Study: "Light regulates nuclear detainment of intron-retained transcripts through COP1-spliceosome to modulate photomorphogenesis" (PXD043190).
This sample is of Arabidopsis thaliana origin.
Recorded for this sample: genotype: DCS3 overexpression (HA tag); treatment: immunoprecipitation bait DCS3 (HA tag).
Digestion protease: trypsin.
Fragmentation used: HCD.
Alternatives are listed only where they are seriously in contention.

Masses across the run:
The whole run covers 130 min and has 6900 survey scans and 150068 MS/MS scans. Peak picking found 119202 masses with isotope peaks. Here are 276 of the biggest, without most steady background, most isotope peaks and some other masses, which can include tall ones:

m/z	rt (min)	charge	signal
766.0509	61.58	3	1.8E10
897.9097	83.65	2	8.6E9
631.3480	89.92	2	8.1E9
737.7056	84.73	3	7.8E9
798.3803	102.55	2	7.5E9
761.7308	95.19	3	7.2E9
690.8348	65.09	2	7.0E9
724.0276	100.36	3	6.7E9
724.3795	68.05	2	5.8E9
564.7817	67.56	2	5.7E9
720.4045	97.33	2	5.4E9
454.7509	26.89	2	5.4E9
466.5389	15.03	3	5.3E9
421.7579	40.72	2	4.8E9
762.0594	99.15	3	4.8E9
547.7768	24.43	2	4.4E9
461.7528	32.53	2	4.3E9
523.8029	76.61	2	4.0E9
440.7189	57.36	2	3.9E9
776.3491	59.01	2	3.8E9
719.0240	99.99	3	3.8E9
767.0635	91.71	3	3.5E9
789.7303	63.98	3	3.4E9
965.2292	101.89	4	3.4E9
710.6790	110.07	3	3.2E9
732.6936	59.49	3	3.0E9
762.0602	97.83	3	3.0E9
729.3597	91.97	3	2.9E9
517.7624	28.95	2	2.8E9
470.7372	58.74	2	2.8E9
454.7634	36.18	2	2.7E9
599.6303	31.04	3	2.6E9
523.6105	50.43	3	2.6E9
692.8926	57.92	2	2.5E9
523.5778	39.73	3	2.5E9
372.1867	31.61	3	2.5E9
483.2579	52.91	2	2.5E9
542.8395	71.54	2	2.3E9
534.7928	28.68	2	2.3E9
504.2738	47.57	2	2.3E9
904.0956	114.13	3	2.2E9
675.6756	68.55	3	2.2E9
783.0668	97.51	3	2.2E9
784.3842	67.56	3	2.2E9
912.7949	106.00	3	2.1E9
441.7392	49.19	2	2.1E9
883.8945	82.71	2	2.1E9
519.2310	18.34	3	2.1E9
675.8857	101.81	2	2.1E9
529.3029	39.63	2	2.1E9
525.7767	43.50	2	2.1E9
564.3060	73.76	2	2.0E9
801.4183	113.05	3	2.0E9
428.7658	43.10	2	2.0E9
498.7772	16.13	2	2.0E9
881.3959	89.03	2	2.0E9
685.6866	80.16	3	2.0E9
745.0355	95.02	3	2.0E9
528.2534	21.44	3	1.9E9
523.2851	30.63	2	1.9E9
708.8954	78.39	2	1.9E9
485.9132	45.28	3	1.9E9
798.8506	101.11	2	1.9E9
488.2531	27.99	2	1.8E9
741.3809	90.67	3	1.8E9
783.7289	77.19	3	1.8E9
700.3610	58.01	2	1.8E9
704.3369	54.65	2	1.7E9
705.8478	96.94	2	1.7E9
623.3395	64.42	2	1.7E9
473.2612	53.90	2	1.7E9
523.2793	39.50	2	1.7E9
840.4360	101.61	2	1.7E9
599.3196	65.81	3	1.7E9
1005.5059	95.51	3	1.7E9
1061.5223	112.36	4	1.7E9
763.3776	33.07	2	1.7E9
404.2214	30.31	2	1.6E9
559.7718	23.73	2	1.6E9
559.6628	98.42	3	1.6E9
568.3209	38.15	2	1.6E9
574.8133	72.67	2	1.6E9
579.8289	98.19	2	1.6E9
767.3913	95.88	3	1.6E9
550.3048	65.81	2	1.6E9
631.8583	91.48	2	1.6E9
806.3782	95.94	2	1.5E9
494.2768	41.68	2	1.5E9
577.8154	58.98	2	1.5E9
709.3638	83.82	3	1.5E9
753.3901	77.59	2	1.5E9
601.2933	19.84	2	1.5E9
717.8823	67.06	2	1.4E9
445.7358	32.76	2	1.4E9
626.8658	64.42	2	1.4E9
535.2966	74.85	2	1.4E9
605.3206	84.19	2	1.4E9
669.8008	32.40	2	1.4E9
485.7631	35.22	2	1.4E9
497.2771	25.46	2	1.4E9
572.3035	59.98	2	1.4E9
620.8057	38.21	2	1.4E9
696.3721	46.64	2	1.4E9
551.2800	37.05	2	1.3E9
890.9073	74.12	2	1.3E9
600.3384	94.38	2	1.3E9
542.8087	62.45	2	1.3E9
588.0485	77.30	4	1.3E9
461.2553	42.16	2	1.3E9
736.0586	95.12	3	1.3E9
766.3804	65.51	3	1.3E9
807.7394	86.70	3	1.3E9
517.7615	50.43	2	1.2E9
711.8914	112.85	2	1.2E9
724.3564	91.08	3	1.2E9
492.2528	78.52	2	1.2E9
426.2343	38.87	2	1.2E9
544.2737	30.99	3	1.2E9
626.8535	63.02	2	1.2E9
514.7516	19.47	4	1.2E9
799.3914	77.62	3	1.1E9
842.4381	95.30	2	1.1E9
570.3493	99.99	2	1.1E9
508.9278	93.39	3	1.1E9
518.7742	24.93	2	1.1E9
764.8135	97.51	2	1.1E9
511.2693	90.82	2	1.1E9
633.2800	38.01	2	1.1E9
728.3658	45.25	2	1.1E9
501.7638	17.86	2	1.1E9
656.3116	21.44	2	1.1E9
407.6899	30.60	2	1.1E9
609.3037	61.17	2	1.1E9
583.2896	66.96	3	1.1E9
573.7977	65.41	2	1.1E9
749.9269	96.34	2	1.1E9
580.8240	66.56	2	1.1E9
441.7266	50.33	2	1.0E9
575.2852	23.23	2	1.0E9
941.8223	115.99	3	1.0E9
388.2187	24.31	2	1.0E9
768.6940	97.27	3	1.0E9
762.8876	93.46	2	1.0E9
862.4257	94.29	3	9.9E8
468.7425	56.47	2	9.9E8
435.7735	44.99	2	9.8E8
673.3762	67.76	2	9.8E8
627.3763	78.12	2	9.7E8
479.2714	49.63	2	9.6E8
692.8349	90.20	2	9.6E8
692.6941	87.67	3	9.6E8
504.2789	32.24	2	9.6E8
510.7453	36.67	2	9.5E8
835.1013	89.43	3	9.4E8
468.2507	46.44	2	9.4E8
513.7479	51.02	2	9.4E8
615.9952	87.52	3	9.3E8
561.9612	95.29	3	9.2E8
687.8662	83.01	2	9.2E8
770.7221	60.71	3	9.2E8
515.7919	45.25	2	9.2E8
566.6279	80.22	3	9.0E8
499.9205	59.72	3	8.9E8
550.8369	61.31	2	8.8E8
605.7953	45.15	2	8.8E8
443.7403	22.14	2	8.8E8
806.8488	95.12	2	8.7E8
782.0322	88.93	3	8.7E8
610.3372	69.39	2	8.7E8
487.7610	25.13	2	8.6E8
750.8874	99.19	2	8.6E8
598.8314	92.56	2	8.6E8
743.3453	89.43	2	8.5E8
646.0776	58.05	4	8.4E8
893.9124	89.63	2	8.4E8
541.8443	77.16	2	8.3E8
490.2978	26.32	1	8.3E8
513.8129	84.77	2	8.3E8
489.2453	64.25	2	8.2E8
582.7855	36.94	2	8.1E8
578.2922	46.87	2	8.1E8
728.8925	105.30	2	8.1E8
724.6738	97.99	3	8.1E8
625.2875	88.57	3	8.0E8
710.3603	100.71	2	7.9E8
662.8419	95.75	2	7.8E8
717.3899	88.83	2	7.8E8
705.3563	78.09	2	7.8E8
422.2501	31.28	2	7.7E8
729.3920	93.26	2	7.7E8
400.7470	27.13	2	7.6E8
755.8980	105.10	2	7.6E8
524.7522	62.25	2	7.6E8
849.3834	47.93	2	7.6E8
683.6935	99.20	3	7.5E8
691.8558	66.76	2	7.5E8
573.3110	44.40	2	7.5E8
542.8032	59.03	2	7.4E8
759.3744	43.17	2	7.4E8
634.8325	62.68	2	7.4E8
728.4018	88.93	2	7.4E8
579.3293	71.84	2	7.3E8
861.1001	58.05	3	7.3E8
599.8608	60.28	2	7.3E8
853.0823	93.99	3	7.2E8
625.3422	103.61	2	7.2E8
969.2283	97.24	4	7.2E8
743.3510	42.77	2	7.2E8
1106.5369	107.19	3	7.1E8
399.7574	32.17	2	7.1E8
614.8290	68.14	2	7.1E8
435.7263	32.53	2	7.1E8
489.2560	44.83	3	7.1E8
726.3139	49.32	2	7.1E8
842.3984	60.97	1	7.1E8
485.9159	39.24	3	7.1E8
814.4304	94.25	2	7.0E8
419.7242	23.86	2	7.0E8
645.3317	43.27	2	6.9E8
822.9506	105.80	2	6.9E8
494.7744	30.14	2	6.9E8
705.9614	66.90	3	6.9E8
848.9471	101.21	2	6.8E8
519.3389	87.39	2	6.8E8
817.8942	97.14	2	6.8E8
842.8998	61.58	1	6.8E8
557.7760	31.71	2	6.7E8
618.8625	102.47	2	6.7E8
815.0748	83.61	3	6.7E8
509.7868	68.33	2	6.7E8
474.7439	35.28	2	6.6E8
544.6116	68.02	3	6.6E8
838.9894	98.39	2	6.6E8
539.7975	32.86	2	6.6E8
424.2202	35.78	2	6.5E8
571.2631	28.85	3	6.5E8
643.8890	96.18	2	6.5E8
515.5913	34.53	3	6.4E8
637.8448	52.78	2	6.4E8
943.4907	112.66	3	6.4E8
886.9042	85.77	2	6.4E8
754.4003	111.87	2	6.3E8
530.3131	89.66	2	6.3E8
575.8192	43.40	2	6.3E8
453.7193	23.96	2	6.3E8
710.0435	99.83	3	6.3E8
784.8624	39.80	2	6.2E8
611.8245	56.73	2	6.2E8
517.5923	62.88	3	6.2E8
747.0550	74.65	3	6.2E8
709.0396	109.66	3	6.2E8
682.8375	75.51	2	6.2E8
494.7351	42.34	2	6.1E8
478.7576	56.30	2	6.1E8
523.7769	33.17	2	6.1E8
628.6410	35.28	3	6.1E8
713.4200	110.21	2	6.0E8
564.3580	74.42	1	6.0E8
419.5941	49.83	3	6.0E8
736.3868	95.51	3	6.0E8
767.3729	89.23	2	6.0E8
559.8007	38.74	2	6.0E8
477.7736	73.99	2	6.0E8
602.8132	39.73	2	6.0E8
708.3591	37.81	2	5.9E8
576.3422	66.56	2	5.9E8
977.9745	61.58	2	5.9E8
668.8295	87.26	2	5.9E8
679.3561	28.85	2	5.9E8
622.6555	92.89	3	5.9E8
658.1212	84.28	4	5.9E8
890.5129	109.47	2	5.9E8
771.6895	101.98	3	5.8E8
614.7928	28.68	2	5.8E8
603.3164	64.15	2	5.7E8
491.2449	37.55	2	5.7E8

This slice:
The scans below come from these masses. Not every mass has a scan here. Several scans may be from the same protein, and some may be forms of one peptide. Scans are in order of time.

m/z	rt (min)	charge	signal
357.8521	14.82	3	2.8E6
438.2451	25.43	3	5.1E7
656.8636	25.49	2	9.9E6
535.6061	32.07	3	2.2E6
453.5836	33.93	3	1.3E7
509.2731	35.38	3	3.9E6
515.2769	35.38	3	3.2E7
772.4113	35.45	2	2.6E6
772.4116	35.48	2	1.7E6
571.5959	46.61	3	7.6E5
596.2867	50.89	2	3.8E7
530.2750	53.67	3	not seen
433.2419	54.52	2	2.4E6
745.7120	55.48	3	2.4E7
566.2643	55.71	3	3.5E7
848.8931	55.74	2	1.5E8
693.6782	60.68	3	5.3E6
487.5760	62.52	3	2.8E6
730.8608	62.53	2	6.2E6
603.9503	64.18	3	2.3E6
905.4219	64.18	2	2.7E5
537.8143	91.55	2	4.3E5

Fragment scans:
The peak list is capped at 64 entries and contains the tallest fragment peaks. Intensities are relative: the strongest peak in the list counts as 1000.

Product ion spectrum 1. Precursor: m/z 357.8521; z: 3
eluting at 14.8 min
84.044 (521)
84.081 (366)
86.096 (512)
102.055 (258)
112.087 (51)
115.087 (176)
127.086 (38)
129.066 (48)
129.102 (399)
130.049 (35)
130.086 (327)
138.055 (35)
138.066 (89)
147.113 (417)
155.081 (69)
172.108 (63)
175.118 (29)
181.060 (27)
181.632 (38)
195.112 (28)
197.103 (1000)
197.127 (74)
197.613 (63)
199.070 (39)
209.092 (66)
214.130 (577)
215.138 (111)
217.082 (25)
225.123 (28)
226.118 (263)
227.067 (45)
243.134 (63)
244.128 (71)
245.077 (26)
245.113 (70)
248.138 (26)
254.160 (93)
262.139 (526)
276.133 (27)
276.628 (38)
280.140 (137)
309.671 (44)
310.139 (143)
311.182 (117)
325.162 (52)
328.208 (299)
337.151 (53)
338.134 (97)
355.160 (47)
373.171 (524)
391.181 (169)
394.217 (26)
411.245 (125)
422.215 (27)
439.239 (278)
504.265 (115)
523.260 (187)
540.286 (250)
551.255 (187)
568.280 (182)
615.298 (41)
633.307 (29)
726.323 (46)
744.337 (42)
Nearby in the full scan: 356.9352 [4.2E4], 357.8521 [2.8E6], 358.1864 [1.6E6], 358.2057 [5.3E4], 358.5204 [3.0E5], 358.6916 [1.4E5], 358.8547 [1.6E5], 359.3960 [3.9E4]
Peak identities:
84.044: imm. E-H2O
84.081: imm. K-NH3
86.096: imm. L/I
102.055: imm. E
112.087: imm. R-NH3
129.102: y1-H2O
130.086: y1-NH3
147.113: y1
197.103: b2-NH3
214.130: b2
215.138: internal-EL-CO
217.082: internal-ED-CO
225.123: internal-EL-H2O
226.118: internal-PQ
227.067: internal-ED-H2O
243.134: internal-EL
244.128: y2-H2O
245.077: internal-ED
245.113: y2-NH3
254.160: internal-RP
262.139: y2
276.133: b5-NH3²⁺
311.182: b3
337.151: internal-PQE-H2O
355.160: internal-PQE
373.171: y3-H2O
391.181: y3
411.245: a4
422.215: b4-NH3
439.239: b4
504.265: y4
540.286: a5
551.255: b5-NH3
568.280: b5
615.298: y5-H2O
633.307: y5
744.337: y6-NH3
Ranked matches:
  GRPQELEDK - 99%
Protein: DExH-box ATP-dependent RNA helicase DExH12 (BRR2A, Q9SYP1)

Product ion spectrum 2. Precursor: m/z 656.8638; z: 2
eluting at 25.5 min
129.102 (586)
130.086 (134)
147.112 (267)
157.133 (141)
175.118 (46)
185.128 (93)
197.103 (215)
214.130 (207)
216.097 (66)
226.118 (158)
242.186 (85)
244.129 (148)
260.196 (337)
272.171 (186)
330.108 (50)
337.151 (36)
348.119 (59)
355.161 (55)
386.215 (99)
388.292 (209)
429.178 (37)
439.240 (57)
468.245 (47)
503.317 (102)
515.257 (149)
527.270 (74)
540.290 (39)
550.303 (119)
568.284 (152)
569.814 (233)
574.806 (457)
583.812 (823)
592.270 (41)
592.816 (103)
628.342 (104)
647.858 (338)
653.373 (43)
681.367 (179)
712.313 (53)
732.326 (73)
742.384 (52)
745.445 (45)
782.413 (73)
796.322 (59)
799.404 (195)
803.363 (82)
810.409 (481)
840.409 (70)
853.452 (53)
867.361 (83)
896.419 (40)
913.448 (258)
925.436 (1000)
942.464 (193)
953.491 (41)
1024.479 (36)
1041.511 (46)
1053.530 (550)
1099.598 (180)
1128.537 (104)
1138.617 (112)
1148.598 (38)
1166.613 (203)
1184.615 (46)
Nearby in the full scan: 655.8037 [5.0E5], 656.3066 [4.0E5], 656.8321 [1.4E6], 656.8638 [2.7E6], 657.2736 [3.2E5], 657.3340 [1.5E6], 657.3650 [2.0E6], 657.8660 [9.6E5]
Compared with scan 1, the neutral mass is about 241.18 Da heavier. Recurring here: that scan's b2, b4, b5 and y1. Shifted by that mass: scan 1's y2 to 503.317 (y4 here), y4 to 745.445 (y6 here).
Peak identities:
129.102: y1-H2O
130.086: y1-NH3
147.112: y1
197.103: b2-NH3
214.130: b2
226.118: internal-PQ
242.186: y2-H2O
244.129: internal-DK
260.196: y2
337.151: internal-PQE-H2O
355.161: internal-PQE
388.292: y3
439.240: b4
468.245: internal-PQEL
503.317: y4
527.270: b9²⁺
540.290: a5
550.303: y9²⁺
568.284: b5
574.806: b10-H2O²⁺
583.812: b10²⁺
647.858: prec-H2O²⁺
653.373: a6
681.367: b6
712.313: internal-PQELED
745.445: y6
782.413: a7
810.409: b7
925.436: b8
1053.530: b9
1099.598: y9
1138.617: a10
1148.598: b10-H2O
1166.613: b10
Ranked matches:
  GRPQELEDKLK - 99%
Protein: DExH-box ATP-dependent RNA helicase DExH12 (BRR2A, Q9SYP1)

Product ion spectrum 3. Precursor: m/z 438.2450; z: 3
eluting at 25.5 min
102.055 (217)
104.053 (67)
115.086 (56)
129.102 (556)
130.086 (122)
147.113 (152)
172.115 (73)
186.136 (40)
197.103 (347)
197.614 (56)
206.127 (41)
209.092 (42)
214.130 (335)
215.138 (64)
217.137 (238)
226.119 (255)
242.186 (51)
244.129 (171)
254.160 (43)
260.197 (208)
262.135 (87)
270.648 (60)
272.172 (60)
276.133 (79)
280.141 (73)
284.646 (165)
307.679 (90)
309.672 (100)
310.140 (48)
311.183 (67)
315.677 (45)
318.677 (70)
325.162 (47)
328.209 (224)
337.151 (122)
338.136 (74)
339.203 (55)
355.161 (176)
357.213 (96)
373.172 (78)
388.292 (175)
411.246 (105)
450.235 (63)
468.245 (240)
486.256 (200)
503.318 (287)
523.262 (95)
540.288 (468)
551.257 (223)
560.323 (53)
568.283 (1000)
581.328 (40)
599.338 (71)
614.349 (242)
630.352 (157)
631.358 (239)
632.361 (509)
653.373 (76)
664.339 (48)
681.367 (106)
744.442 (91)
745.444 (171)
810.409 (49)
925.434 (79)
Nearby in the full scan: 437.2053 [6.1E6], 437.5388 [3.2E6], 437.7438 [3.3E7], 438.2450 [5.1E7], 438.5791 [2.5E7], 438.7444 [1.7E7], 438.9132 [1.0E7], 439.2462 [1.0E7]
The same neutral mass as scan 2, in a different charge state and at about the same time. Shared peaks include scan 2's b6, b7, b8, y1, y2, y3, y4 and y6.
Peak identities:
102.055: imm. E
129.102: y1-H2O
130.086: y1-NH3
147.113: y1
186.136: a2
197.103: b2-NH3
214.130: b2
226.119: internal-PQ
242.186: y2-H2O
244.129: internal-DK
254.160: internal-RP
260.197: y2
276.133: b5-NH3²⁺
284.646: b5²⁺
307.679: y5-H2O²⁺
311.183: b3
337.151: internal-PQE-H2O
355.161: internal-PQE
357.213: internal-DKL
373.172: internal-EDK
388.292: y3
468.245: internal-PQEL
486.256: internal-LEDK
503.318: y4
540.288: a5
551.257: b5-NH3
568.283: b5
614.349: y5-H2O
632.361: y5
653.373: a6
664.339: b6-NH3
681.367: b6
745.444: y6
810.409: b7
925.434: b8
Ranked matches:
  GRPQELEDKLK - 99%
Protein: DExH-box ATP-dependent RNA helicase DExH12 (BRR2A, Q9SYP1)

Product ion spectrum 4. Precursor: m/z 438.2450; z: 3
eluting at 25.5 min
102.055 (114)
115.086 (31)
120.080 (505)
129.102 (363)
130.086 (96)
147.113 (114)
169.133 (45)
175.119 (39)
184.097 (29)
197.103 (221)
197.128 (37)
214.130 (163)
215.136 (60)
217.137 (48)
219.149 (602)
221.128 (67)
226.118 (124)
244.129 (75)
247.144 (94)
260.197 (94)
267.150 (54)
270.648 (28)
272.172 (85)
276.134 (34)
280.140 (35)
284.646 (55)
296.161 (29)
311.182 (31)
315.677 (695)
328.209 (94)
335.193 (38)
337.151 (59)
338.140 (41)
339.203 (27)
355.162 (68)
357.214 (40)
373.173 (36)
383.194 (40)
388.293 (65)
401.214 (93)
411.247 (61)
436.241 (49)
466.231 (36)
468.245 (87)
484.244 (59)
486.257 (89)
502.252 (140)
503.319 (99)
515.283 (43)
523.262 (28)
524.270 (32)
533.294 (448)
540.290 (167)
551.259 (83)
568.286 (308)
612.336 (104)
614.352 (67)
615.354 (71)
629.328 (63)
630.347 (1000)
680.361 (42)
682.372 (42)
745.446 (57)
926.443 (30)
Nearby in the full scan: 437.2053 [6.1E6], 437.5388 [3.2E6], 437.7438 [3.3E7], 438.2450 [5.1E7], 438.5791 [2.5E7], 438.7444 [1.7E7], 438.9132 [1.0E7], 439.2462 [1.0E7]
Same precursor as scan 3 and at about the same time. Recurring here: that scan's b3, b5, b5²⁺, y1, y2, y3, y4 and y6.
Peak identities:
102.055: imm. E
129.102: y1-H2O
130.086: y1-NH3
147.113: y1
197.103: b2-NH3
214.130: b2
215.136: b2 M+1
260.197: y2
276.134: b5-NH3²⁺
284.646: b5²⁺
311.182: b3
388.293: y3
503.319: y4
540.290: a5
551.259: b5-NH3
568.286: b5
614.352: y5-H2O
745.446: y6
Ranked matches:
  GRPQELEDKLK - 99%
Protein: DExH-box ATP-dependent RNA helicase DExH12 (BRR2A, Q9SYP1)

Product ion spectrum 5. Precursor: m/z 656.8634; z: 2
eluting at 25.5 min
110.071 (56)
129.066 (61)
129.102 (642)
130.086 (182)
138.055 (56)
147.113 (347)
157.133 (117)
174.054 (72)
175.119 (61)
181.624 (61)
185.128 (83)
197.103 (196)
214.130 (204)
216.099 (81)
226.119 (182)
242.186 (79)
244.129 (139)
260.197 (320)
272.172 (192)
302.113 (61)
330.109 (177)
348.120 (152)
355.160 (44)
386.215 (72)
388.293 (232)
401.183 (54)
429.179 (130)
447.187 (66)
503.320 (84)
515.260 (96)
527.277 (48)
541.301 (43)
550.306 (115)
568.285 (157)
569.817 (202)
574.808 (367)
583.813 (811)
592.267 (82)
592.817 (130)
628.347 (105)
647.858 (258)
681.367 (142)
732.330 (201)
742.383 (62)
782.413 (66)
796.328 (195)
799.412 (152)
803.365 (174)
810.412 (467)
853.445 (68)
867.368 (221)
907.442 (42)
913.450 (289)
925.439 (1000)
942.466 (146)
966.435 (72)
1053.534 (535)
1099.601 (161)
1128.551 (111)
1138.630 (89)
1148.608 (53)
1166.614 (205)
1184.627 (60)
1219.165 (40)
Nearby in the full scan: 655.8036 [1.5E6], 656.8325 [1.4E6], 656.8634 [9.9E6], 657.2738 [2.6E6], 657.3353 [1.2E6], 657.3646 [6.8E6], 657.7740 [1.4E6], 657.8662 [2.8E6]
The same precursor as scan 2 and at about the same time. The peaks in common include scan 2's b10, b10²⁺, y1, y2, y3, y4, y9 and y9²⁺.
Peak identities:
129.102: y1-H2O
130.086: y1-NH3
147.113: y1
197.103: b2-NH3
214.130: b2
226.119: internal-PQ
242.186: y2-H2O
244.129: internal-DK
260.197: y2
355.160: internal-PQE
388.293: y3
503.320: y4
541.301: y9-H2O²⁺
550.306: y9²⁺
568.285: b5
574.808: b10-H2O²⁺
583.813: b10²⁺
647.858: prec-H2O²⁺
681.367: b6
782.413: a7
810.412: b7
925.439: b8
1053.534: b9
1099.601: y9
1138.630: a10
1148.608: b10-H2O
1166.614: b10
Ranked matches:
  GRPQELEDKLK - 99%
Protein: DExH-box ATP-dependent RNA helicase DExH12 (BRR2A, Q9SYP1)

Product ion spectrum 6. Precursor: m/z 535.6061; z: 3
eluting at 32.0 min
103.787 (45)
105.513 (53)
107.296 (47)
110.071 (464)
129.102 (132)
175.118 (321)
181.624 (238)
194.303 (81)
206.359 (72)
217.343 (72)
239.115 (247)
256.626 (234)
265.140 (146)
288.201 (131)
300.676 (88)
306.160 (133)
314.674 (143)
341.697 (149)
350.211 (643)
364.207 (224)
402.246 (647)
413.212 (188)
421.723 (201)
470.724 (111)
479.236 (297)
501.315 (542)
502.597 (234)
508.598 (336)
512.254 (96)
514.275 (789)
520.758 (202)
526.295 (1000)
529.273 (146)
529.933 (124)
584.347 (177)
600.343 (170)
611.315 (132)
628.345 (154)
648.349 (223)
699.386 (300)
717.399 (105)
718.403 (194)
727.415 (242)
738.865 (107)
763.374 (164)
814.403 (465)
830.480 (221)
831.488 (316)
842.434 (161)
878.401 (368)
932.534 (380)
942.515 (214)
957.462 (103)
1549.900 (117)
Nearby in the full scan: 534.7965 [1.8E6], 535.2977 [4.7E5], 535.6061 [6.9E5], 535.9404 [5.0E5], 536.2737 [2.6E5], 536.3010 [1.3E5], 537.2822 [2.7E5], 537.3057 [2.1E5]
Peak identities:
175.118: y1
256.626: b4-NH3²⁺
265.140: b4²⁺
288.201: y2
306.160: b5-NH3²⁺
314.674: b5²⁺
364.207: b6²⁺
402.246: y3
413.212: b7-NH3²⁺
421.723: b7²⁺
470.724: b8-NH3²⁺
479.236: b8²⁺
501.315: y4
512.254: b4-NH3
514.275: prec-CH4SO³⁺
529.273: b4
529.933: prec-NH3³⁺
584.347: y5-CH4SO
600.343: a5
611.315: b5-NH3
628.345: b5
648.349: y5
727.415: b6
738.865: y12²⁺
763.374: y6
814.403: y7-CH4SO
842.434: b7
878.401: y7
957.462: b8
Ranked matches:
  KERDVVDDM(ox)VNIR - 99%
Protein: DExH-box ATP-dependent RNA helicase DExH12 (BRR2A, Q9SYP1)

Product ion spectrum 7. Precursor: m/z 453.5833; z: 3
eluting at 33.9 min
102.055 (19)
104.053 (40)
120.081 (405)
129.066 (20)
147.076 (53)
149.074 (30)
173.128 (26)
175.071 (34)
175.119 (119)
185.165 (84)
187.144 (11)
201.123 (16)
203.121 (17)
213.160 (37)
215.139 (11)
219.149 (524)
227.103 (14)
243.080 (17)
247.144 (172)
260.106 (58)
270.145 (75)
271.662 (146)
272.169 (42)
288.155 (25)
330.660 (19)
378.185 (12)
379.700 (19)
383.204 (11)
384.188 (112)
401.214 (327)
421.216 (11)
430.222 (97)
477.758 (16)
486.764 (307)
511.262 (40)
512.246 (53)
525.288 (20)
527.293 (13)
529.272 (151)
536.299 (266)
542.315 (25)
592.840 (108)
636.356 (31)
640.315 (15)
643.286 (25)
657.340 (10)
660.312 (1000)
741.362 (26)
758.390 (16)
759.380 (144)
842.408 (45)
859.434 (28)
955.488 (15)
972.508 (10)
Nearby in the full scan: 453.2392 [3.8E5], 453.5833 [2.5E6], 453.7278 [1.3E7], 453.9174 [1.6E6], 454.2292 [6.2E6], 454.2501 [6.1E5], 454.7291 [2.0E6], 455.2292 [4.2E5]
Peak identities:
147.076: a2
175.071: b2
175.119: y1
270.145: b3-H2O
271.662: y4²⁺
272.169: y2
288.155: b3
379.700: y6²⁺
421.216: y7-H2O²⁺
430.222: y7²⁺
477.758: y8-H2O²⁺
486.764: y8²⁺
525.288: y4-NH3
527.293: y9-H2O²⁺
536.299: y9²⁺
542.315: y4
592.840: y10²⁺
636.356: y11²⁺
640.315: y5-NH3
657.340: y5
741.362: y6-NH3
758.390: y6
842.408: y7-NH3
859.434: y7
955.488: y8-NH3
Ranked matches:
  SSLVLTTDNRPR - 99%
Protein: DExH-box ATP-dependent RNA helicase DExH12 (BRR2A, Q9SYP1)

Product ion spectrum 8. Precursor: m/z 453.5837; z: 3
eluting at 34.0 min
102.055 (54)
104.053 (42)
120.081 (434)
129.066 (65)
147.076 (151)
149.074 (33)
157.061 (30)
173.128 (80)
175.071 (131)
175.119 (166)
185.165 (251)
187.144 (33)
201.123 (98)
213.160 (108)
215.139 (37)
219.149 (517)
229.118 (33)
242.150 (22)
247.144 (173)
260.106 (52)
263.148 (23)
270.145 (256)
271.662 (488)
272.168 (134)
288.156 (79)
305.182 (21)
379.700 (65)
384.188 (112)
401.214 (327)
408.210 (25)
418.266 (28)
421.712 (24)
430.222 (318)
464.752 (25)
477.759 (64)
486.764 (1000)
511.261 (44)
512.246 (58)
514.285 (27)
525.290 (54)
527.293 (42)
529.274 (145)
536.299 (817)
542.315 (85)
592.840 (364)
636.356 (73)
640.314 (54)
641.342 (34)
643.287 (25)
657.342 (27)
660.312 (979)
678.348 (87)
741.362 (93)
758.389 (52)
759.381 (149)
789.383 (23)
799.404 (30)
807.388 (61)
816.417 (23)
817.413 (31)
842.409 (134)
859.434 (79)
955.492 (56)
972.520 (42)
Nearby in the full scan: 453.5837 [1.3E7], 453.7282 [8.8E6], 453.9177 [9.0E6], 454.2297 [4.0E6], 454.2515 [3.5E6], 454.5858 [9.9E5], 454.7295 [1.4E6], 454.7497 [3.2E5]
Same precursor as scan 7 and at about the same time. The peaks in common include scan 7's y6, y6²⁺, y7, y7²⁺, y8²⁺, y9²⁺, y10²⁺ and y11²⁺.
Peak identities:
147.076: a2
157.061: b2-H2O
173.128: internal-SL-CO
175.071: b2
175.119: y1
185.165: internal-LV-CO
187.144: internal-LT-CO
201.123: internal-SL
213.160: internal-LV
215.139: internal-LT
263.148: y4-NH3²⁺
270.145: b3-H2O
271.662: y4²⁺
272.168: y2
288.156: b3
379.700: y6²⁺
421.712: y7-NH3²⁺
430.222: y7²⁺
477.759: y8-H2O²⁺
486.764: y8²⁺
525.290: y4-NH3
527.293: y9-H2O²⁺
536.299: y9²⁺
542.315: y4
592.840: y10²⁺
636.356: y11²⁺
640.314: y5-NH3
657.342: y5
741.362: y6-NH3
758.389: y6
842.409: y7-NH3
859.434: y7
955.492: y8-NH3
972.520: y8
Ranked matches:
  SSLVLTTDNRPR - 99%
Protein: DExH-box ATP-dependent RNA helicase DExH12 (BRR2A, Q9SYP1)

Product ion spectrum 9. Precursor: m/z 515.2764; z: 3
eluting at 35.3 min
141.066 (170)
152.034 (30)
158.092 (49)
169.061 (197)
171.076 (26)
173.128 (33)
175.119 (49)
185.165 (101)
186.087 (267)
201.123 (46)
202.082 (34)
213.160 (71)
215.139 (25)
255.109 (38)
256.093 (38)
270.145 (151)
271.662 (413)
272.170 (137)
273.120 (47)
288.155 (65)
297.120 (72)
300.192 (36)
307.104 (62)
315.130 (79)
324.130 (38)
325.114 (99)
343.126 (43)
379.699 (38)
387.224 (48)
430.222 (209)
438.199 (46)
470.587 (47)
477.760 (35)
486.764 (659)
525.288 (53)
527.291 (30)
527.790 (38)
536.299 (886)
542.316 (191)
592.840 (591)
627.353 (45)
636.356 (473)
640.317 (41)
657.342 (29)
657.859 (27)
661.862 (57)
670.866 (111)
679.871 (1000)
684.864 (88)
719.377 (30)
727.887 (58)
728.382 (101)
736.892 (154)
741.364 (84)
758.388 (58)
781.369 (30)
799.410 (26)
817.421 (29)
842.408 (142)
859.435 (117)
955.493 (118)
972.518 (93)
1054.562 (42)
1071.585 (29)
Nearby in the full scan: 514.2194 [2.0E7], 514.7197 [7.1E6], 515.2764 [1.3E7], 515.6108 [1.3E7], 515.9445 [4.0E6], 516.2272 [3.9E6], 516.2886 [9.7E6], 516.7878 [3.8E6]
Against scan 8, the neutral mass is about 185.08 Da heavier. Shared peaks include scan 8's y6²⁺, y7, y7²⁺, y8, y8²⁺, y9²⁺, y10²⁺ and y11²⁺.
Peak identities:
158.092: a2
169.061: b2-NH3
173.128: internal-SL-CO
175.119: y1
185.165: internal-LV-CO
186.087: b2
201.123: internal-SL
202.082: internal-NS
213.160: internal-LV
215.139: internal-LT
255.109: b3-H2O
256.093: b3-NH3
270.145: internal-SSL-H2O
271.662: y4²⁺
272.170: y2
273.120: b3
288.155: internal-SSL
300.192: internal-SLV
343.126: b4-NH3
379.699: y6²⁺
387.224: internal-SSLV
430.222: y7²⁺
477.760: y8-H2O²⁺
486.764: y8²⁺
525.288: y4-NH3
527.291: y9-H2O²⁺
527.790: y9-NH3²⁺
536.299: y9²⁺
542.316: y4
592.840: y10²⁺
627.353: y11-H2O²⁺
636.356: y11²⁺
640.317: y5-NH3
657.342: y5
670.866: y12-H2O²⁺
679.871: y12²⁺
727.887: y13-H2O²⁺
728.382: y13-NH3²⁺
736.892: y13²⁺
741.364: y6-NH3
758.388: y6
842.408: y7-NH3
859.435: y7
955.493: y8-NH3
972.518: y8
1054.562: y9-NH3
1071.585: y9
Ranked matches:
  ANSSLVLTTDNRPR - 99%
Protein: DExH-box ATP-dependent RNA helicase DExH12 (BRR2A, Q9SYP1)

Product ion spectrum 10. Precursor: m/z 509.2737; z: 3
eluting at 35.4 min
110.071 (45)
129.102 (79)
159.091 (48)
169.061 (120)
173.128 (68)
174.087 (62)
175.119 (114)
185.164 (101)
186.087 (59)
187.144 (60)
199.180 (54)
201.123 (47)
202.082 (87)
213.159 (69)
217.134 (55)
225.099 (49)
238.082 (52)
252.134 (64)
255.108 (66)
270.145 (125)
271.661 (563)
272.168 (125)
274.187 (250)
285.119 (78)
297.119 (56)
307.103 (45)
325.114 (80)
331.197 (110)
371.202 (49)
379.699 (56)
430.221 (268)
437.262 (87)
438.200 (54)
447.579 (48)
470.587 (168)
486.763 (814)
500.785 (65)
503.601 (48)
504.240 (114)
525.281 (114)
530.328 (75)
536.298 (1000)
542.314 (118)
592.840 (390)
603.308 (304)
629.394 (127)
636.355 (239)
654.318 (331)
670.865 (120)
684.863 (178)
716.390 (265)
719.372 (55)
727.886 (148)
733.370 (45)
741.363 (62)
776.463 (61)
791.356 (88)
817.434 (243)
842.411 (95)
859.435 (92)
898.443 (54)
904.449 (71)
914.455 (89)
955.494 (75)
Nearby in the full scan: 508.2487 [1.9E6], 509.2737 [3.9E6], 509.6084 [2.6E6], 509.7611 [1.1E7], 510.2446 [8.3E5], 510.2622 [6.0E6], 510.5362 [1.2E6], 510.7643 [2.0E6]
Against scan 9, the neutral mass is about 18.01 Da lighter. Shared peaks include that scan's y4²⁺, y6²⁺, y7, y7²⁺, y8²⁺, y9²⁺, y10²⁺ and y11²⁺. Moved by the same mass, divided by the ion's charge: that scan's b3 to 255.108, y12²⁺ to 670.865, y13²⁺ to 727.886.
Peak identities:
169.061: b2-NH3
173.128: internal-SL-CO
175.119: y1
185.164: internal-LV-CO
186.087: b2
201.123: internal-SL
213.159: internal-LV
238.082: b3-NH3
252.134: internal-S(-h2o)SL-H2O
255.108: b3
270.145: internal-S(-h2o)SL
271.661: y4²⁺
272.168: y2
325.114: b4-NH3
379.699: y6²⁺
430.221: y7²⁺
438.200: b5-NH3
447.579: y12³⁺
486.763: y8²⁺
503.601: prec-NH3³⁺
536.298: y9²⁺
542.314: y4
592.840: y10²⁺
636.355: y11²⁺
670.865: y12²⁺
719.372: y13-NH3²⁺
727.886: y13²⁺
741.363: y6-NH3
842.411: y7-NH3
859.435: y7
955.494: y8-NH3
Ranked matches:
  ANS(-h2o)SLVLTTDNRPR - 90%
Protein: DExH-box ATP-dependent RNA helicase DExH12 (BRR2A, Q9SYP1)

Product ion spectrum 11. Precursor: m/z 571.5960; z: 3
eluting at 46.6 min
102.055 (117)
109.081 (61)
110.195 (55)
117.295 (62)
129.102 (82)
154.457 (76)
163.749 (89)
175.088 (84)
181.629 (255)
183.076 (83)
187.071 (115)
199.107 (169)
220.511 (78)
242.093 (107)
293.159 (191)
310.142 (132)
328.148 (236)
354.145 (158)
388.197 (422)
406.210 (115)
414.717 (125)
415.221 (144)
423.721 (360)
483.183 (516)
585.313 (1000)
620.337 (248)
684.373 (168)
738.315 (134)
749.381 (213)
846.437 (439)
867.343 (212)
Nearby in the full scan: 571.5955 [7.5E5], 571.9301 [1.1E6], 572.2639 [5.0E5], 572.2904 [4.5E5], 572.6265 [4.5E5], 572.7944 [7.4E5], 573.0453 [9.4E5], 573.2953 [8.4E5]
Peak identities:
102.055: imm. E
129.102: y1-H2O
187.071: internal-GE
199.107: internal-PT
242.093: b4²⁺
310.142: internal-EPT-H2O
328.148: internal-EPT
354.145: b3
388.197: y3-H2O
406.210: y3
414.717: y7-H2O²⁺
423.721: y7²⁺
483.183: b4
620.337: y5
738.315: b7
749.381: y6
846.437: y7
867.343: b8
Ranked matches:
  DTHEPTGEPETLW(ox)GK - 75%
Protein: DExH-box ATP-dependent RNA helicase DExH12 (BRR2A, Q9SYP1), if the peptide is right

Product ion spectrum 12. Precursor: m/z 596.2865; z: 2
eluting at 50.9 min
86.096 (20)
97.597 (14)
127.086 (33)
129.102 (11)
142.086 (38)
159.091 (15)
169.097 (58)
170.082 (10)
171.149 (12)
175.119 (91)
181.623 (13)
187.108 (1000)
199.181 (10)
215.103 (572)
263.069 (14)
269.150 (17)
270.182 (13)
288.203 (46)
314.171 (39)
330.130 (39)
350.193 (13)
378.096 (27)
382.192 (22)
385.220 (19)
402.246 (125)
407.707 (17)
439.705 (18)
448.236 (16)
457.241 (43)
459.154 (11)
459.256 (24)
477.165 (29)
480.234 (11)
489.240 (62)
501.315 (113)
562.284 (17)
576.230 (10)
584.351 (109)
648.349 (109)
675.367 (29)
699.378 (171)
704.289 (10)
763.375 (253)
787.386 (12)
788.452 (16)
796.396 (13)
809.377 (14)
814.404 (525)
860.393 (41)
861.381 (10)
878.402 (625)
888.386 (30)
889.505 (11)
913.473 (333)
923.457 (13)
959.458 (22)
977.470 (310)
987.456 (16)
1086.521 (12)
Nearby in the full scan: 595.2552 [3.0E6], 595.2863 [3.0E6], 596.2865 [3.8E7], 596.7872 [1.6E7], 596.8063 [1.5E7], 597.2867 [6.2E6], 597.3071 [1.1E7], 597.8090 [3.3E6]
Relative to scan 6, this peptide measures about 413.24 Da lighter. Recurring here: that scan's y1, y2, y3, y4, y5, y6 and y7. Shifted by that mass: that scan's b5 to 215.103 (b2 here), b6 to 314.171 (b3 here).
Peak identities:
86.096: imm. L/I
175.119: y1
187.108: a2
215.103: b2
263.069: internal-DM(ox)
288.203: y2
314.171: b3
330.130: internal-VDD
350.193: y6-CH4SO²⁺
378.096: internal-DDM(ox)
382.192: y6²⁺
385.220: y3-NH3
402.246: y3
407.707: y7-CH4SO²⁺
439.705: y7²⁺
457.241: y8-CH4SO²⁺
477.165: internal-VDDM(ox)
480.234: y8-H2O²⁺
489.240: y8²⁺
501.315: y4
584.351: y5-CH4SO
648.349: y5
699.378: y6-CH4SO
763.375: y6
814.404: y7-CH4SO
860.393: y7-H2O
861.381: y7-NH3
878.402: y7
913.473: y8-CH4SO
959.458: y8-H2O
977.470: y8
Ranked matches:
  DVVDDM(ox)VNIR - 99%
Protein: DExH-box ATP-dependent RNA helicase DExH12 (BRR2A, Q9SYP1)

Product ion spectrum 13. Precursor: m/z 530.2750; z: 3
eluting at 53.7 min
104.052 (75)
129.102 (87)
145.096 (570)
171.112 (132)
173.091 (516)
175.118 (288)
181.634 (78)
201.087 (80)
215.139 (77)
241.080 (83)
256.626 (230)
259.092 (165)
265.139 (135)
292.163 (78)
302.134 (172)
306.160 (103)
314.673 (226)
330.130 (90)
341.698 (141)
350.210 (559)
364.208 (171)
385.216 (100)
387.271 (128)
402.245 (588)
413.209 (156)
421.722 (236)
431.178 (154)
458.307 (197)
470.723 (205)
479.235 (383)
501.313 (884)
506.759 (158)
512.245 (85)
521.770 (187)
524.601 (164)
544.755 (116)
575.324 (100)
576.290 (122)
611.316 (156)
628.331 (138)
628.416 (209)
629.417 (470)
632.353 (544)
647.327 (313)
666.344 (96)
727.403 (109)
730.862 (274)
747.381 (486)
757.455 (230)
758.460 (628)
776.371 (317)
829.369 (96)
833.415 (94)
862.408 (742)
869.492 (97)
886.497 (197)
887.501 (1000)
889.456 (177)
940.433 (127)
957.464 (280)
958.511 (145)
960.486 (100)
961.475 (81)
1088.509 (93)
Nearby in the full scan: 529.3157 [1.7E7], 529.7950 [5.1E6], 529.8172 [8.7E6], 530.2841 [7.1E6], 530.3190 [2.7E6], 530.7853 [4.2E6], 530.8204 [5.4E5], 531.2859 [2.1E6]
Relative to scan 6, this peptide measures about 15.99 Da lighter. Shared peaks include scan 6's b6, b6²⁺, b7²⁺, b8, b8²⁺, y1, y3 and y4. Shifted by that mass, divided by the ion's charge: scan 6's y5 to 632.353, y6 to 747.381, y7 to 862.408, y12²⁺ to 730.862.
Peak identities:
104.052: imm. M
175.118: y1
256.626: b4-NH3²⁺
265.139: b4²⁺
306.160: b5-NH3²⁺
314.673: b5²⁺
330.130: internal-VDD
364.208: b6²⁺
385.216: y3-NH3
402.245: y3
413.209: b7-NH3²⁺
421.722: b7²⁺
470.723: b8-NH3²⁺
479.235: b8²⁺
501.313: y4
512.245: b4-NH3
521.770: y9-H2O²⁺
524.601: prec-NH3³⁺
544.755: b9²⁺
611.316: b5-NH3
632.353: y5
666.344: y11²⁺
727.403: b6
730.862: y12²⁺
747.381: y6
862.408: y7
940.433: b8-NH3
957.464: b8
961.475: y8
1088.509: b9
Ranked matches:
  KERDVVDDMVNIR - 99%
Protein: DExH-box ATP-dependent RNA helicase DExH12 (BRR2A, Q9SYP1)
Probably mixed in: TAEEVAALVR (2+), giving b2 173.091, b3 302.134, y3 387.271, b4 431.178, y4 458.307, y6 628.416, y7 757.455, y8 886.497

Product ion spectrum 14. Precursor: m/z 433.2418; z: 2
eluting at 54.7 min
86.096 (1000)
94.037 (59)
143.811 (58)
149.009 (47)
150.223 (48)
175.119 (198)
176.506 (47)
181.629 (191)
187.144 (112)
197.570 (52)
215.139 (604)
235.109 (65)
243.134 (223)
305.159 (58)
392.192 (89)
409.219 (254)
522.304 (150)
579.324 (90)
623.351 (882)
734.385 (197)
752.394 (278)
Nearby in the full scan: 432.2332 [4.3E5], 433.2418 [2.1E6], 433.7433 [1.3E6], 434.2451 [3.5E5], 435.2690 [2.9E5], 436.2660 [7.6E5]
Peak identities:
86.096: imm. L/I
175.119: y1
215.139: a2
235.109: internal-SF
243.134: b2
305.159: y2-NH3
392.192: y3-NH3
409.219: y3
522.304: y4
623.351: y5
734.385: y6-H2O
752.394: y6
Ranked matches:
  LETLSFR - 95%
Protein: Probable inactive receptor kinase At5g16590 (At5g16590, Q9FMD7)

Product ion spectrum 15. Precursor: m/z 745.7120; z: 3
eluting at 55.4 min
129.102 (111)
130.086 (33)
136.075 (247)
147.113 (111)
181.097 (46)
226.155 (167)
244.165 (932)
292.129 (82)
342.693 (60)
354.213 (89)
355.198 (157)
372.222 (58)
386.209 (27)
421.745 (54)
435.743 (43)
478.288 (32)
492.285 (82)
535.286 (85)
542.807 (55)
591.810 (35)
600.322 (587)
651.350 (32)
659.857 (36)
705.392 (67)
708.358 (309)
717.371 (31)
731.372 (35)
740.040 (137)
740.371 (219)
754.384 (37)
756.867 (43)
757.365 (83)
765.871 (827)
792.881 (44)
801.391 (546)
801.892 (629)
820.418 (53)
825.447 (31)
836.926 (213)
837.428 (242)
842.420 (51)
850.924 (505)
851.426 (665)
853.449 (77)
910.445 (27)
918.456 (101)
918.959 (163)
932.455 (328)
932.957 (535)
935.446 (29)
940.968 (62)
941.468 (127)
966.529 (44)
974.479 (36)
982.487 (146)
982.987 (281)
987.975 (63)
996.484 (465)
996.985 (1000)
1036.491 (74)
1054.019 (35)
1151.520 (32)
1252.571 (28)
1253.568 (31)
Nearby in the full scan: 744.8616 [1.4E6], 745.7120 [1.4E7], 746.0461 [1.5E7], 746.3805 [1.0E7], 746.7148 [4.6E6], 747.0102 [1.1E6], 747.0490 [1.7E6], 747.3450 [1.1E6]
Peak identities:
129.102: y1-H2O
130.086: y1-NH3
136.075: imm. Y
147.113: y1
226.155: y2-H2O
244.165: y2
292.129: internal-YQ
342.693: b5²⁺
354.213: y3-H2O
355.198: y3-NH3
372.222: y3
386.209: b6²⁺
435.743: b7²⁺
492.285: b8²⁺
535.286: y4
542.807: b9²⁺
591.810: b10-NH3²⁺
600.322: b10²⁺
705.392: y6
708.358: b12²⁺
740.040: prec-NH3³⁺
740.371: prec-NH3³⁺ M+1
754.384: b6-NH3
756.867: b13-H2O²⁺
757.365: b13-NH3²⁺
765.871: b13²⁺
792.881: b14-NH3²⁺
801.391: b14²⁺
801.892: b14²⁺ M+1
820.418: y7
850.924: b15²⁺
851.426: b15²⁺ M+1
853.449: b7-NH3
932.455: b16²⁺
932.957: b16²⁺ M+1
935.446: y8
966.529: b8-NH3
987.975: b17-NH3²⁺
996.484: b17²⁺
996.985: b17²⁺ M+1
1036.491: y9
1151.520: y10
1252.571: y11
1253.568: y11 M+1
Ranked matches:
  RLREESVLTDTDDAVYQPK - 99%
Protein: DExH-box ATP-dependent RNA helicase DExH12 (BRR2A, Q9SYP1)

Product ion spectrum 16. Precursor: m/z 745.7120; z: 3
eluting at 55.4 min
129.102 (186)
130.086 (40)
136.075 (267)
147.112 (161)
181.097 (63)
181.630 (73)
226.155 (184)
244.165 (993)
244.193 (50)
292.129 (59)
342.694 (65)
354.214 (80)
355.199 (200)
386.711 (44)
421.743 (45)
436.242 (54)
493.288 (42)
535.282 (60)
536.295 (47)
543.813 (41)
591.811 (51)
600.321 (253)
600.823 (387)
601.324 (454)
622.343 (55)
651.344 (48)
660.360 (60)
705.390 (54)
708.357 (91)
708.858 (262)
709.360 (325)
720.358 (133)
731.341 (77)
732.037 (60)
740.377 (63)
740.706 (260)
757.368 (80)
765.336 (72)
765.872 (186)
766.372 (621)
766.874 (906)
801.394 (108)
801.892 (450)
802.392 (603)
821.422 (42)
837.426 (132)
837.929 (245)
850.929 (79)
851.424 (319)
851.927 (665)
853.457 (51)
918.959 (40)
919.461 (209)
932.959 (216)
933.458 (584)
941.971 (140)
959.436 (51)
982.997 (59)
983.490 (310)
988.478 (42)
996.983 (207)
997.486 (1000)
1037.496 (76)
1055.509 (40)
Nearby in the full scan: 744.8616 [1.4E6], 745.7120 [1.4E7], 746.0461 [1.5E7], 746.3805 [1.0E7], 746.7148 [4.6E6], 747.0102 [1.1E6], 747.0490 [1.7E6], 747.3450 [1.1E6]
Same precursor as scan 15 and at about the same time. Recurring here: that scan's b12²⁺, b13²⁺, b14²⁺, b15²⁺, y1, y2, y4 and y6.
Peak identities:
129.102: y1-H2O
130.086: y1-NH3
136.075: imm. Y
147.112: y1
226.155: y2-H2O
244.165: y2
342.694: b5²⁺
354.214: y3-H2O
355.199: y3-NH3
535.282: y4
591.811: b10-NH3²⁺
600.321: b10²⁺
705.390: y6
708.357: b12²⁺
757.368: b13-NH3²⁺
765.872: b13²⁺
801.394: b14²⁺
850.929: b15²⁺
853.457: b7-NH3
Ranked matches:
  RLREESVLTDTDDAVYQPK - 99%
Protein: DExH-box ATP-dependent RNA helicase DExH12 (BRR2A, Q9SYP1)

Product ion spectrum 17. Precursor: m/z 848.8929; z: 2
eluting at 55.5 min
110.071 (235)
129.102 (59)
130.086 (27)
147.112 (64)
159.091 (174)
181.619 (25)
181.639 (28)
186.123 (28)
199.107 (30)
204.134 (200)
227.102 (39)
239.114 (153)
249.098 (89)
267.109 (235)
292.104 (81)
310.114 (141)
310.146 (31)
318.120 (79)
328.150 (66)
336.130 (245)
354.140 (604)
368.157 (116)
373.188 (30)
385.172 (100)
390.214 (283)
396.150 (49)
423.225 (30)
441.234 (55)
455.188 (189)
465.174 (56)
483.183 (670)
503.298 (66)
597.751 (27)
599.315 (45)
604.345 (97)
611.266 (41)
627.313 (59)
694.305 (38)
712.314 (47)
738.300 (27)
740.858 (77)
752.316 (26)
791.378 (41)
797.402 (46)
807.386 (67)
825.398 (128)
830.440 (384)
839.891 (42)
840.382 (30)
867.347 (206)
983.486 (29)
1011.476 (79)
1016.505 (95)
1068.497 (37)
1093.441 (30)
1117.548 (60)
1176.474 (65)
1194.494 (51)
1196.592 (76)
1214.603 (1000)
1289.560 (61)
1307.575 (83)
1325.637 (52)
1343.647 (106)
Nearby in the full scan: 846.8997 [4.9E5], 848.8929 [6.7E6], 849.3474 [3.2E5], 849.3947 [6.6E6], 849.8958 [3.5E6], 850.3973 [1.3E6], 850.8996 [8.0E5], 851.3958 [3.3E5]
Peak identities:
110.071: imm. H
129.102: y1-H2O
130.086: y1-NH3
147.112: y1
159.091: imm. W
186.123: y2-H2O
199.107: internal-PT
204.134: y2
227.102: internal-EP
239.114: internal-TH
249.098: internal-HE-H2O
267.109: internal-HE
328.150: internal-EPT
336.130: b3-H2O
354.140: b3
368.157: internal-THE
373.188: y3-NH3
385.172: internal-EPTG
390.214: y3
441.234: internal-PETL
455.188: a4
465.174: b4-H2O
483.183: b4
503.298: y4
597.751: b11²⁺
604.345: y5
611.266: internal-PTGEPE
627.313: internal-PETLW
738.300: b7
740.858: y13²⁺
791.378: y14²⁺
830.440: y7
839.891: prec-H2O²⁺
840.382: prec-NH3²⁺
867.347: b8
1016.505: y9
1093.441: b10
1117.548: y10
1176.474: b11-H2O
1194.494: b11
1196.592: y11-H2O
1214.603: y11
1289.560: b12-H2O
1307.575: b12
1325.637: y12-H2O
1343.647: y12
Ranked matches:
  DTHEPTGEPETLWGK - 99%
Protein: DExH-box ATP-dependent RNA helicase DExH12 (BRR2A, Q9SYP1)

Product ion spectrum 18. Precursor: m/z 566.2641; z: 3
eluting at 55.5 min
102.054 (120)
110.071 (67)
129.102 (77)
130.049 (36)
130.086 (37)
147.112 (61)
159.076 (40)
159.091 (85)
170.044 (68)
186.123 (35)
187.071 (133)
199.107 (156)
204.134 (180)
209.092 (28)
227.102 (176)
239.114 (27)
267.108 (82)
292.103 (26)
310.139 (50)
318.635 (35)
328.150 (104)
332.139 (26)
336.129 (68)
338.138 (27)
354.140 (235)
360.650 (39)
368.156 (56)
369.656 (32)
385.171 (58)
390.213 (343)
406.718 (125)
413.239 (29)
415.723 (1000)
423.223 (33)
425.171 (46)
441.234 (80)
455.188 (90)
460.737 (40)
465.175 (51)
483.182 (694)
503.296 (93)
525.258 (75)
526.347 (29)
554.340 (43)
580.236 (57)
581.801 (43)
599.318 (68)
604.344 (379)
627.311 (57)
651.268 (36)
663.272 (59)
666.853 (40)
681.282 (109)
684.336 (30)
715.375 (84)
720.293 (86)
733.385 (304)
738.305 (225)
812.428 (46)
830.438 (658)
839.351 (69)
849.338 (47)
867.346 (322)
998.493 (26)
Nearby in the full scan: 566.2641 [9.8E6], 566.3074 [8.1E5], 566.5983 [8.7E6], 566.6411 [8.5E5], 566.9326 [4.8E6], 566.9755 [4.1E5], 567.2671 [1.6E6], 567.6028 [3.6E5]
The same neutral mass as scan 17, in a different charge state and at about the same time. The peaks in common include that scan's b7, b8, y1, y2, y3, y4, y5 and y7.
Peak identities:
102.054: imm. E
110.071: imm. H
129.102: y1-H2O
130.086: y1-NH3
147.112: y1
159.076: internal-TG
159.091: imm. W
186.123: y2-H2O
187.071: internal-GE
199.107: internal-PT
204.134: y2
209.092: internal-EP-H2O
227.102: internal-EP
239.114: internal-TH
267.108: internal-HE
310.139: internal-EPT-H2O
328.150: internal-EPT
332.139: b6-H2O²⁺
336.129: b3-H2O
354.140: b3
360.650: b7-H2O²⁺
368.156: internal-THE
369.656: b7²⁺
385.171: internal-EPTG
390.213: y3
406.718: y7-H2O²⁺
415.723: y7²⁺
425.171: b8-H2O²⁺
441.234: internal-PETL
455.188: a4
465.175: b4-H2O
483.182: b4
503.296: y4
580.236: b5
604.344: y5
627.311: internal-PETLW
663.272: b6-H2O
681.282: b6
684.336: internal-PETLWG
715.375: y6-H2O
720.293: b7-H2O
733.385: y6
738.305: b7
812.428: y7-H2O
830.438: y7
839.351: a8
849.338: b8-H2O
867.346: b8
998.493: y9-H2O
Ranked matches:
  DTHEPTGEPETLWGK - 99%
Protein: DExH-box ATP-dependent RNA helicase DExH12 (BRR2A, Q9SYP1)

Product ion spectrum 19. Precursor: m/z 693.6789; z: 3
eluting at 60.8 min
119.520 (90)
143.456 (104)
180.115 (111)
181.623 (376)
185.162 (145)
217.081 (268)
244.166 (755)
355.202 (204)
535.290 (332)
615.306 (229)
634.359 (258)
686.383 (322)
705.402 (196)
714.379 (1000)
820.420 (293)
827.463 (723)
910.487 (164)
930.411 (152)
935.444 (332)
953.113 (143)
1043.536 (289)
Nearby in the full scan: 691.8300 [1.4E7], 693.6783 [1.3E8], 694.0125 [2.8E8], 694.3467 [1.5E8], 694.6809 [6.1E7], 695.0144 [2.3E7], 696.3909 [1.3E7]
Against scan 15, the neutral mass is about 156.10 Da lighter. Recurring here: scan 15's y2, y4, y6, y7 and y8.
Peak identities:
217.081: internal-ES
244.166: y2
355.202: y3-NH3
535.290: y4
615.306: b5
634.359: y5
686.383: a6
705.402: y6
714.379: b6
820.420: y7
827.463: b7
910.487: b8-H2O
935.444: y8
1043.536: b9
Ranked matches:
  LREESVLTDTDDAVYQPK - 99%
Protein: DExH-box ATP-dependent RNA helicase DExH12 (BRR2A, Q9SYP1)

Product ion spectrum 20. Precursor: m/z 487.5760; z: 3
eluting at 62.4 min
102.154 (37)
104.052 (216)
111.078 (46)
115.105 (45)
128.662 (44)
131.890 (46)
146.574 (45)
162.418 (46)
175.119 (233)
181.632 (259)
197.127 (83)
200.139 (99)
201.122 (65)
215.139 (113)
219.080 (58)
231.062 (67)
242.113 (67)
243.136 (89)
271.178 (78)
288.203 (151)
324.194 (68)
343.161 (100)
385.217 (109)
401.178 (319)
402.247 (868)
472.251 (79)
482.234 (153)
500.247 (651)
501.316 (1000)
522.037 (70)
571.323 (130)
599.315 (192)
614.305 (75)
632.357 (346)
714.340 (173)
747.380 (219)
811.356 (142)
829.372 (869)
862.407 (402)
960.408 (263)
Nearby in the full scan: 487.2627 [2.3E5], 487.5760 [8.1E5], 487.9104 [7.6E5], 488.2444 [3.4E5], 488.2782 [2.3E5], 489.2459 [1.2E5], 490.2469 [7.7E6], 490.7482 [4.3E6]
Compared with scan 13, the neutral mass is about 128.10 Da lighter. Shared peaks include scan 13's y1, y3, y4, y5, y6 and y7. Moved by the same mass: that scan's b6 to 599.315 (b5 here), b8 to 829.372 (b7 here), b9 to 960.408 (b8 here).
Peak identities:
104.052: imm. M
175.119: y1
231.062: internal-DD
242.113: b4-NH3²⁺
271.178: y2-NH3
288.203: y2
385.217: y3-NH3
401.178: b3
402.247: y3
472.251: a4
482.234: b4-H2O
500.247: b4
501.316: y4
571.323: a5
599.315: b5
632.357: y5
714.340: b6
747.380: y6
811.356: b7-H2O
829.372: b7
862.407: y7
960.408: b8
Ranked matches:
  ERDVVDDMVNIR - 99%
Protein: DExH-box ATP-dependent RNA helicase DExH12 (BRR2A, Q9SYP1)

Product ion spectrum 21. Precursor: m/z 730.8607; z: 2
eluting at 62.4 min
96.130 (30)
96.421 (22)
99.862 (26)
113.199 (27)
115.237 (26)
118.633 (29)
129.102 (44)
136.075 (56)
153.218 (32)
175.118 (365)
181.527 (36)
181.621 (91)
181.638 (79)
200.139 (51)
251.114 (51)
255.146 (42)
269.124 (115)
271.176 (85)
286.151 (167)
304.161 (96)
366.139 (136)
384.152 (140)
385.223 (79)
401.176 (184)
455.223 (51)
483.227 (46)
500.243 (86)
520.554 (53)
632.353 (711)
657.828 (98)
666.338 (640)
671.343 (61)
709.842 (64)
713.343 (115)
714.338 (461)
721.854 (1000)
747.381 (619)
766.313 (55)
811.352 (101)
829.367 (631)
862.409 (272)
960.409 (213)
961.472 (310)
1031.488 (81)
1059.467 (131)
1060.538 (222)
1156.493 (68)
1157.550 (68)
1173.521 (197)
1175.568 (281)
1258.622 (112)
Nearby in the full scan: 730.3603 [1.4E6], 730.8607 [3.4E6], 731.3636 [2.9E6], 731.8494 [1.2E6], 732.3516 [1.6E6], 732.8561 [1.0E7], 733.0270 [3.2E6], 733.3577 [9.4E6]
Same neutral mass as scan 20, in a different charge state and at about the same time. Shared peaks include scan 20's b4, b6, b7, b8, y1, y5, y6 and y7.
Peak identities:
175.118: y1
269.124: b2-NH3
271.176: y2-NH3
286.151: b2
384.152: b3-NH3
385.223: y3-NH3
401.176: b3
500.243: b4
632.353: y5
657.828: y11-NH3²⁺
666.338: y11²⁺
714.338: b6
721.854: prec-H2O²⁺
747.381: y6
811.352: b7-H2O
829.367: b7
862.409: y7
960.409: b8
961.472: y8
1059.467: b9
1060.538: y9
1156.493: b10-NH3
1157.550: y10-H2O
1173.521: b10
1175.568: y10
Ranked matches:
  ERDVVDDMVNIR - 99%
Protein: DExH-box ATP-dependent RNA helicase DExH12 (BRR2A, Q9SYP1)

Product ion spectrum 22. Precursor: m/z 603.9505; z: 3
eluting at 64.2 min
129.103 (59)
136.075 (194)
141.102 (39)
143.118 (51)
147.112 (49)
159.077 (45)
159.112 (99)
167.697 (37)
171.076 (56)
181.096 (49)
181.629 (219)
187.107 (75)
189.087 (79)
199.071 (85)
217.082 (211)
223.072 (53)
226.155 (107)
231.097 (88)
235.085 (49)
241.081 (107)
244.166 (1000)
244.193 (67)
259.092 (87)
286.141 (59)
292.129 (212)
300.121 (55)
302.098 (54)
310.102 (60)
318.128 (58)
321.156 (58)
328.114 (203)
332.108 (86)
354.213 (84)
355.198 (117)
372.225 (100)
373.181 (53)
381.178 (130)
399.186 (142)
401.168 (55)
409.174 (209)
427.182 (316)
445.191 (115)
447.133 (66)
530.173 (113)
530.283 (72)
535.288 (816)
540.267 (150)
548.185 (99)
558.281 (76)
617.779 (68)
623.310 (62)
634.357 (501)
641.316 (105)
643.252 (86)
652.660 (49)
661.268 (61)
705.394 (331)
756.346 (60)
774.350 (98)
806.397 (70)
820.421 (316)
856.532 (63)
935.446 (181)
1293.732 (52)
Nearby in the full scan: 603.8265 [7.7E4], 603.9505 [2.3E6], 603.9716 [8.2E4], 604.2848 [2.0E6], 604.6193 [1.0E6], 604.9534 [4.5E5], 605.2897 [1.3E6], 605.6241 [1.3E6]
Against scan 19, this peptide measures about 269.19 Da lighter. Recurring here: that scan's y2, y4, y5, y6, y7 and y8. Shifted by that mass: scan 19's b6 to 445.191 (b4 here), b7 to 558.281 (b5 here), b9 to 774.350 (b7 here).
Peak identities:
129.103: y1-H2O
136.075: imm. Y
147.112: y1
159.112: internal-SV-CO
187.107: internal-SV
189.087: internal-ES-CO
199.071: internal-ES-H2O
217.082: internal-ES
226.155: y2-H2O
231.097: a2
241.081: b2-H2O
244.166: y2
259.092: b2
286.141: internal-DAV
292.129: internal-YQ
302.098: internal-DDA
318.128: a3
328.114: b3-H2O
332.108: internal-DTD
354.213: y3-H2O
355.198: y3-NH3
372.225: y3
401.168: internal-DDAV
427.182: b4-H2O
445.191: b4
447.133: internal-DTDD
530.283: a5
535.288: y4
540.267: b5-H2O
558.281: b5
617.779: y11-H2O²⁺
634.357: y5
641.316: b6-H2O
705.394: y6
756.346: b7-H2O
774.350: b7
820.421: y7
935.446: y8
Ranked matches:
  EESVLTDTDDAVYQPK - 99%
Protein: DExH-box ATP-dependent RNA helicase DExH12 (BRR2A, Q9SYP1)

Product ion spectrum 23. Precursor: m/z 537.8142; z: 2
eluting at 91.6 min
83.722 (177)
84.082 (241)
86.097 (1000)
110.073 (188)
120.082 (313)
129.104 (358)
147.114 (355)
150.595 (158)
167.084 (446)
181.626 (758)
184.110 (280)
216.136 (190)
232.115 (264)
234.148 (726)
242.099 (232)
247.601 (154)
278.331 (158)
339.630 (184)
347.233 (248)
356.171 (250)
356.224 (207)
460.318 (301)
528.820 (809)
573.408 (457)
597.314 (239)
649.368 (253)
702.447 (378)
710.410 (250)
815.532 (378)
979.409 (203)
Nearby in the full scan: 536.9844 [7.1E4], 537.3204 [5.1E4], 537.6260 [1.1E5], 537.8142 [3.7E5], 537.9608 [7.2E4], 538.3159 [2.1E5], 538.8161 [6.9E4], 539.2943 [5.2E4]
Peak identities:
84.082: imm. K-NH3
86.097: imm. L/I
129.104: y1-H2O
147.114: y1
216.136: y2-H2O
232.115: a2
234.148: y2
242.099: b2-H2O
347.233: y3
356.171: b3-NH3
356.224: internal-LEL
460.318: y4
528.820: prec-H2O²⁺
573.408: y5
597.314: b5-H2O
702.447: y6
815.532: y7
Ranked matches:
  QMLELLLSK - 99%
Protein: Transducin/WD40 repeat-like superfamily protein (TWD40-1, F4J0P2)

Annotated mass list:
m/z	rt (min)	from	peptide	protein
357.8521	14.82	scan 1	GRPQELEDK	BRR2A
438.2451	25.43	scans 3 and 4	GRPQELEDKLK	BRR2A
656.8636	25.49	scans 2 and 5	GRPQELEDKLK	BRR2A
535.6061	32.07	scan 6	KERDVVDDM(ox)VNIR	BRR2A
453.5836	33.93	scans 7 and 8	SSLVLTTDNRPR	BRR2A
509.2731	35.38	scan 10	ANS(-h2o)SLVLTTDNRPR	BRR2A
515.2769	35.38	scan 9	ANSSLVLTTDNRPR	BRR2A
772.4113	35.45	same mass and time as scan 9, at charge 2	ANSSLVLTTDNRPR	BRR2A
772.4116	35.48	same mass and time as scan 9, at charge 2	ANSSLVLTTDNRPR	BRR2A
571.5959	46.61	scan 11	DTHEPTGEPETLW(ox)GK (uncertain)	BRR2A, if the peptide is right
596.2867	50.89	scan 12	DVVDDM(ox)VNIR	BRR2A
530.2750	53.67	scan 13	KERDVVDDMVNIR	BRR2A
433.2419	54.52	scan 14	LETLSFR	At5g16590
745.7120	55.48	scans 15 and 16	RLREESVLTDTDDAVYQPK	BRR2A
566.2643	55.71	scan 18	DTHEPTGEPETLWGK	BRR2A
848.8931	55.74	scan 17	DTHEPTGEPETLWGK	BRR2A
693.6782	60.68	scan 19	LREESVLTDTDDAVYQPK	BRR2A
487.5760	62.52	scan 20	ERDVVDDMVNIR	BRR2A
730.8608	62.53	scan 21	ERDVVDDMVNIR	BRR2A
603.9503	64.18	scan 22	EESVLTDTDDAVYQPK	BRR2A
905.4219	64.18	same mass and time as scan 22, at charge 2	EESVLTDTDDAVYQPK	BRR2A
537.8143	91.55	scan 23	QMLELLLSK	TWD40-1

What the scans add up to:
- Scans 1, 2, 3, 4, 5, 6, 7, 8, 9, 10, 12, 13, 15, 16, 17, 18, 19, 20, 21 and 22: 11 peptides of DExH-box ATP-dependent RNA helicase DExH12 (BRR2A, Q9SYP1). These scans cover residues 21-49, 62-72, 77-89 and 95-113 of its 2171 residues. Scan 11 may belong here too.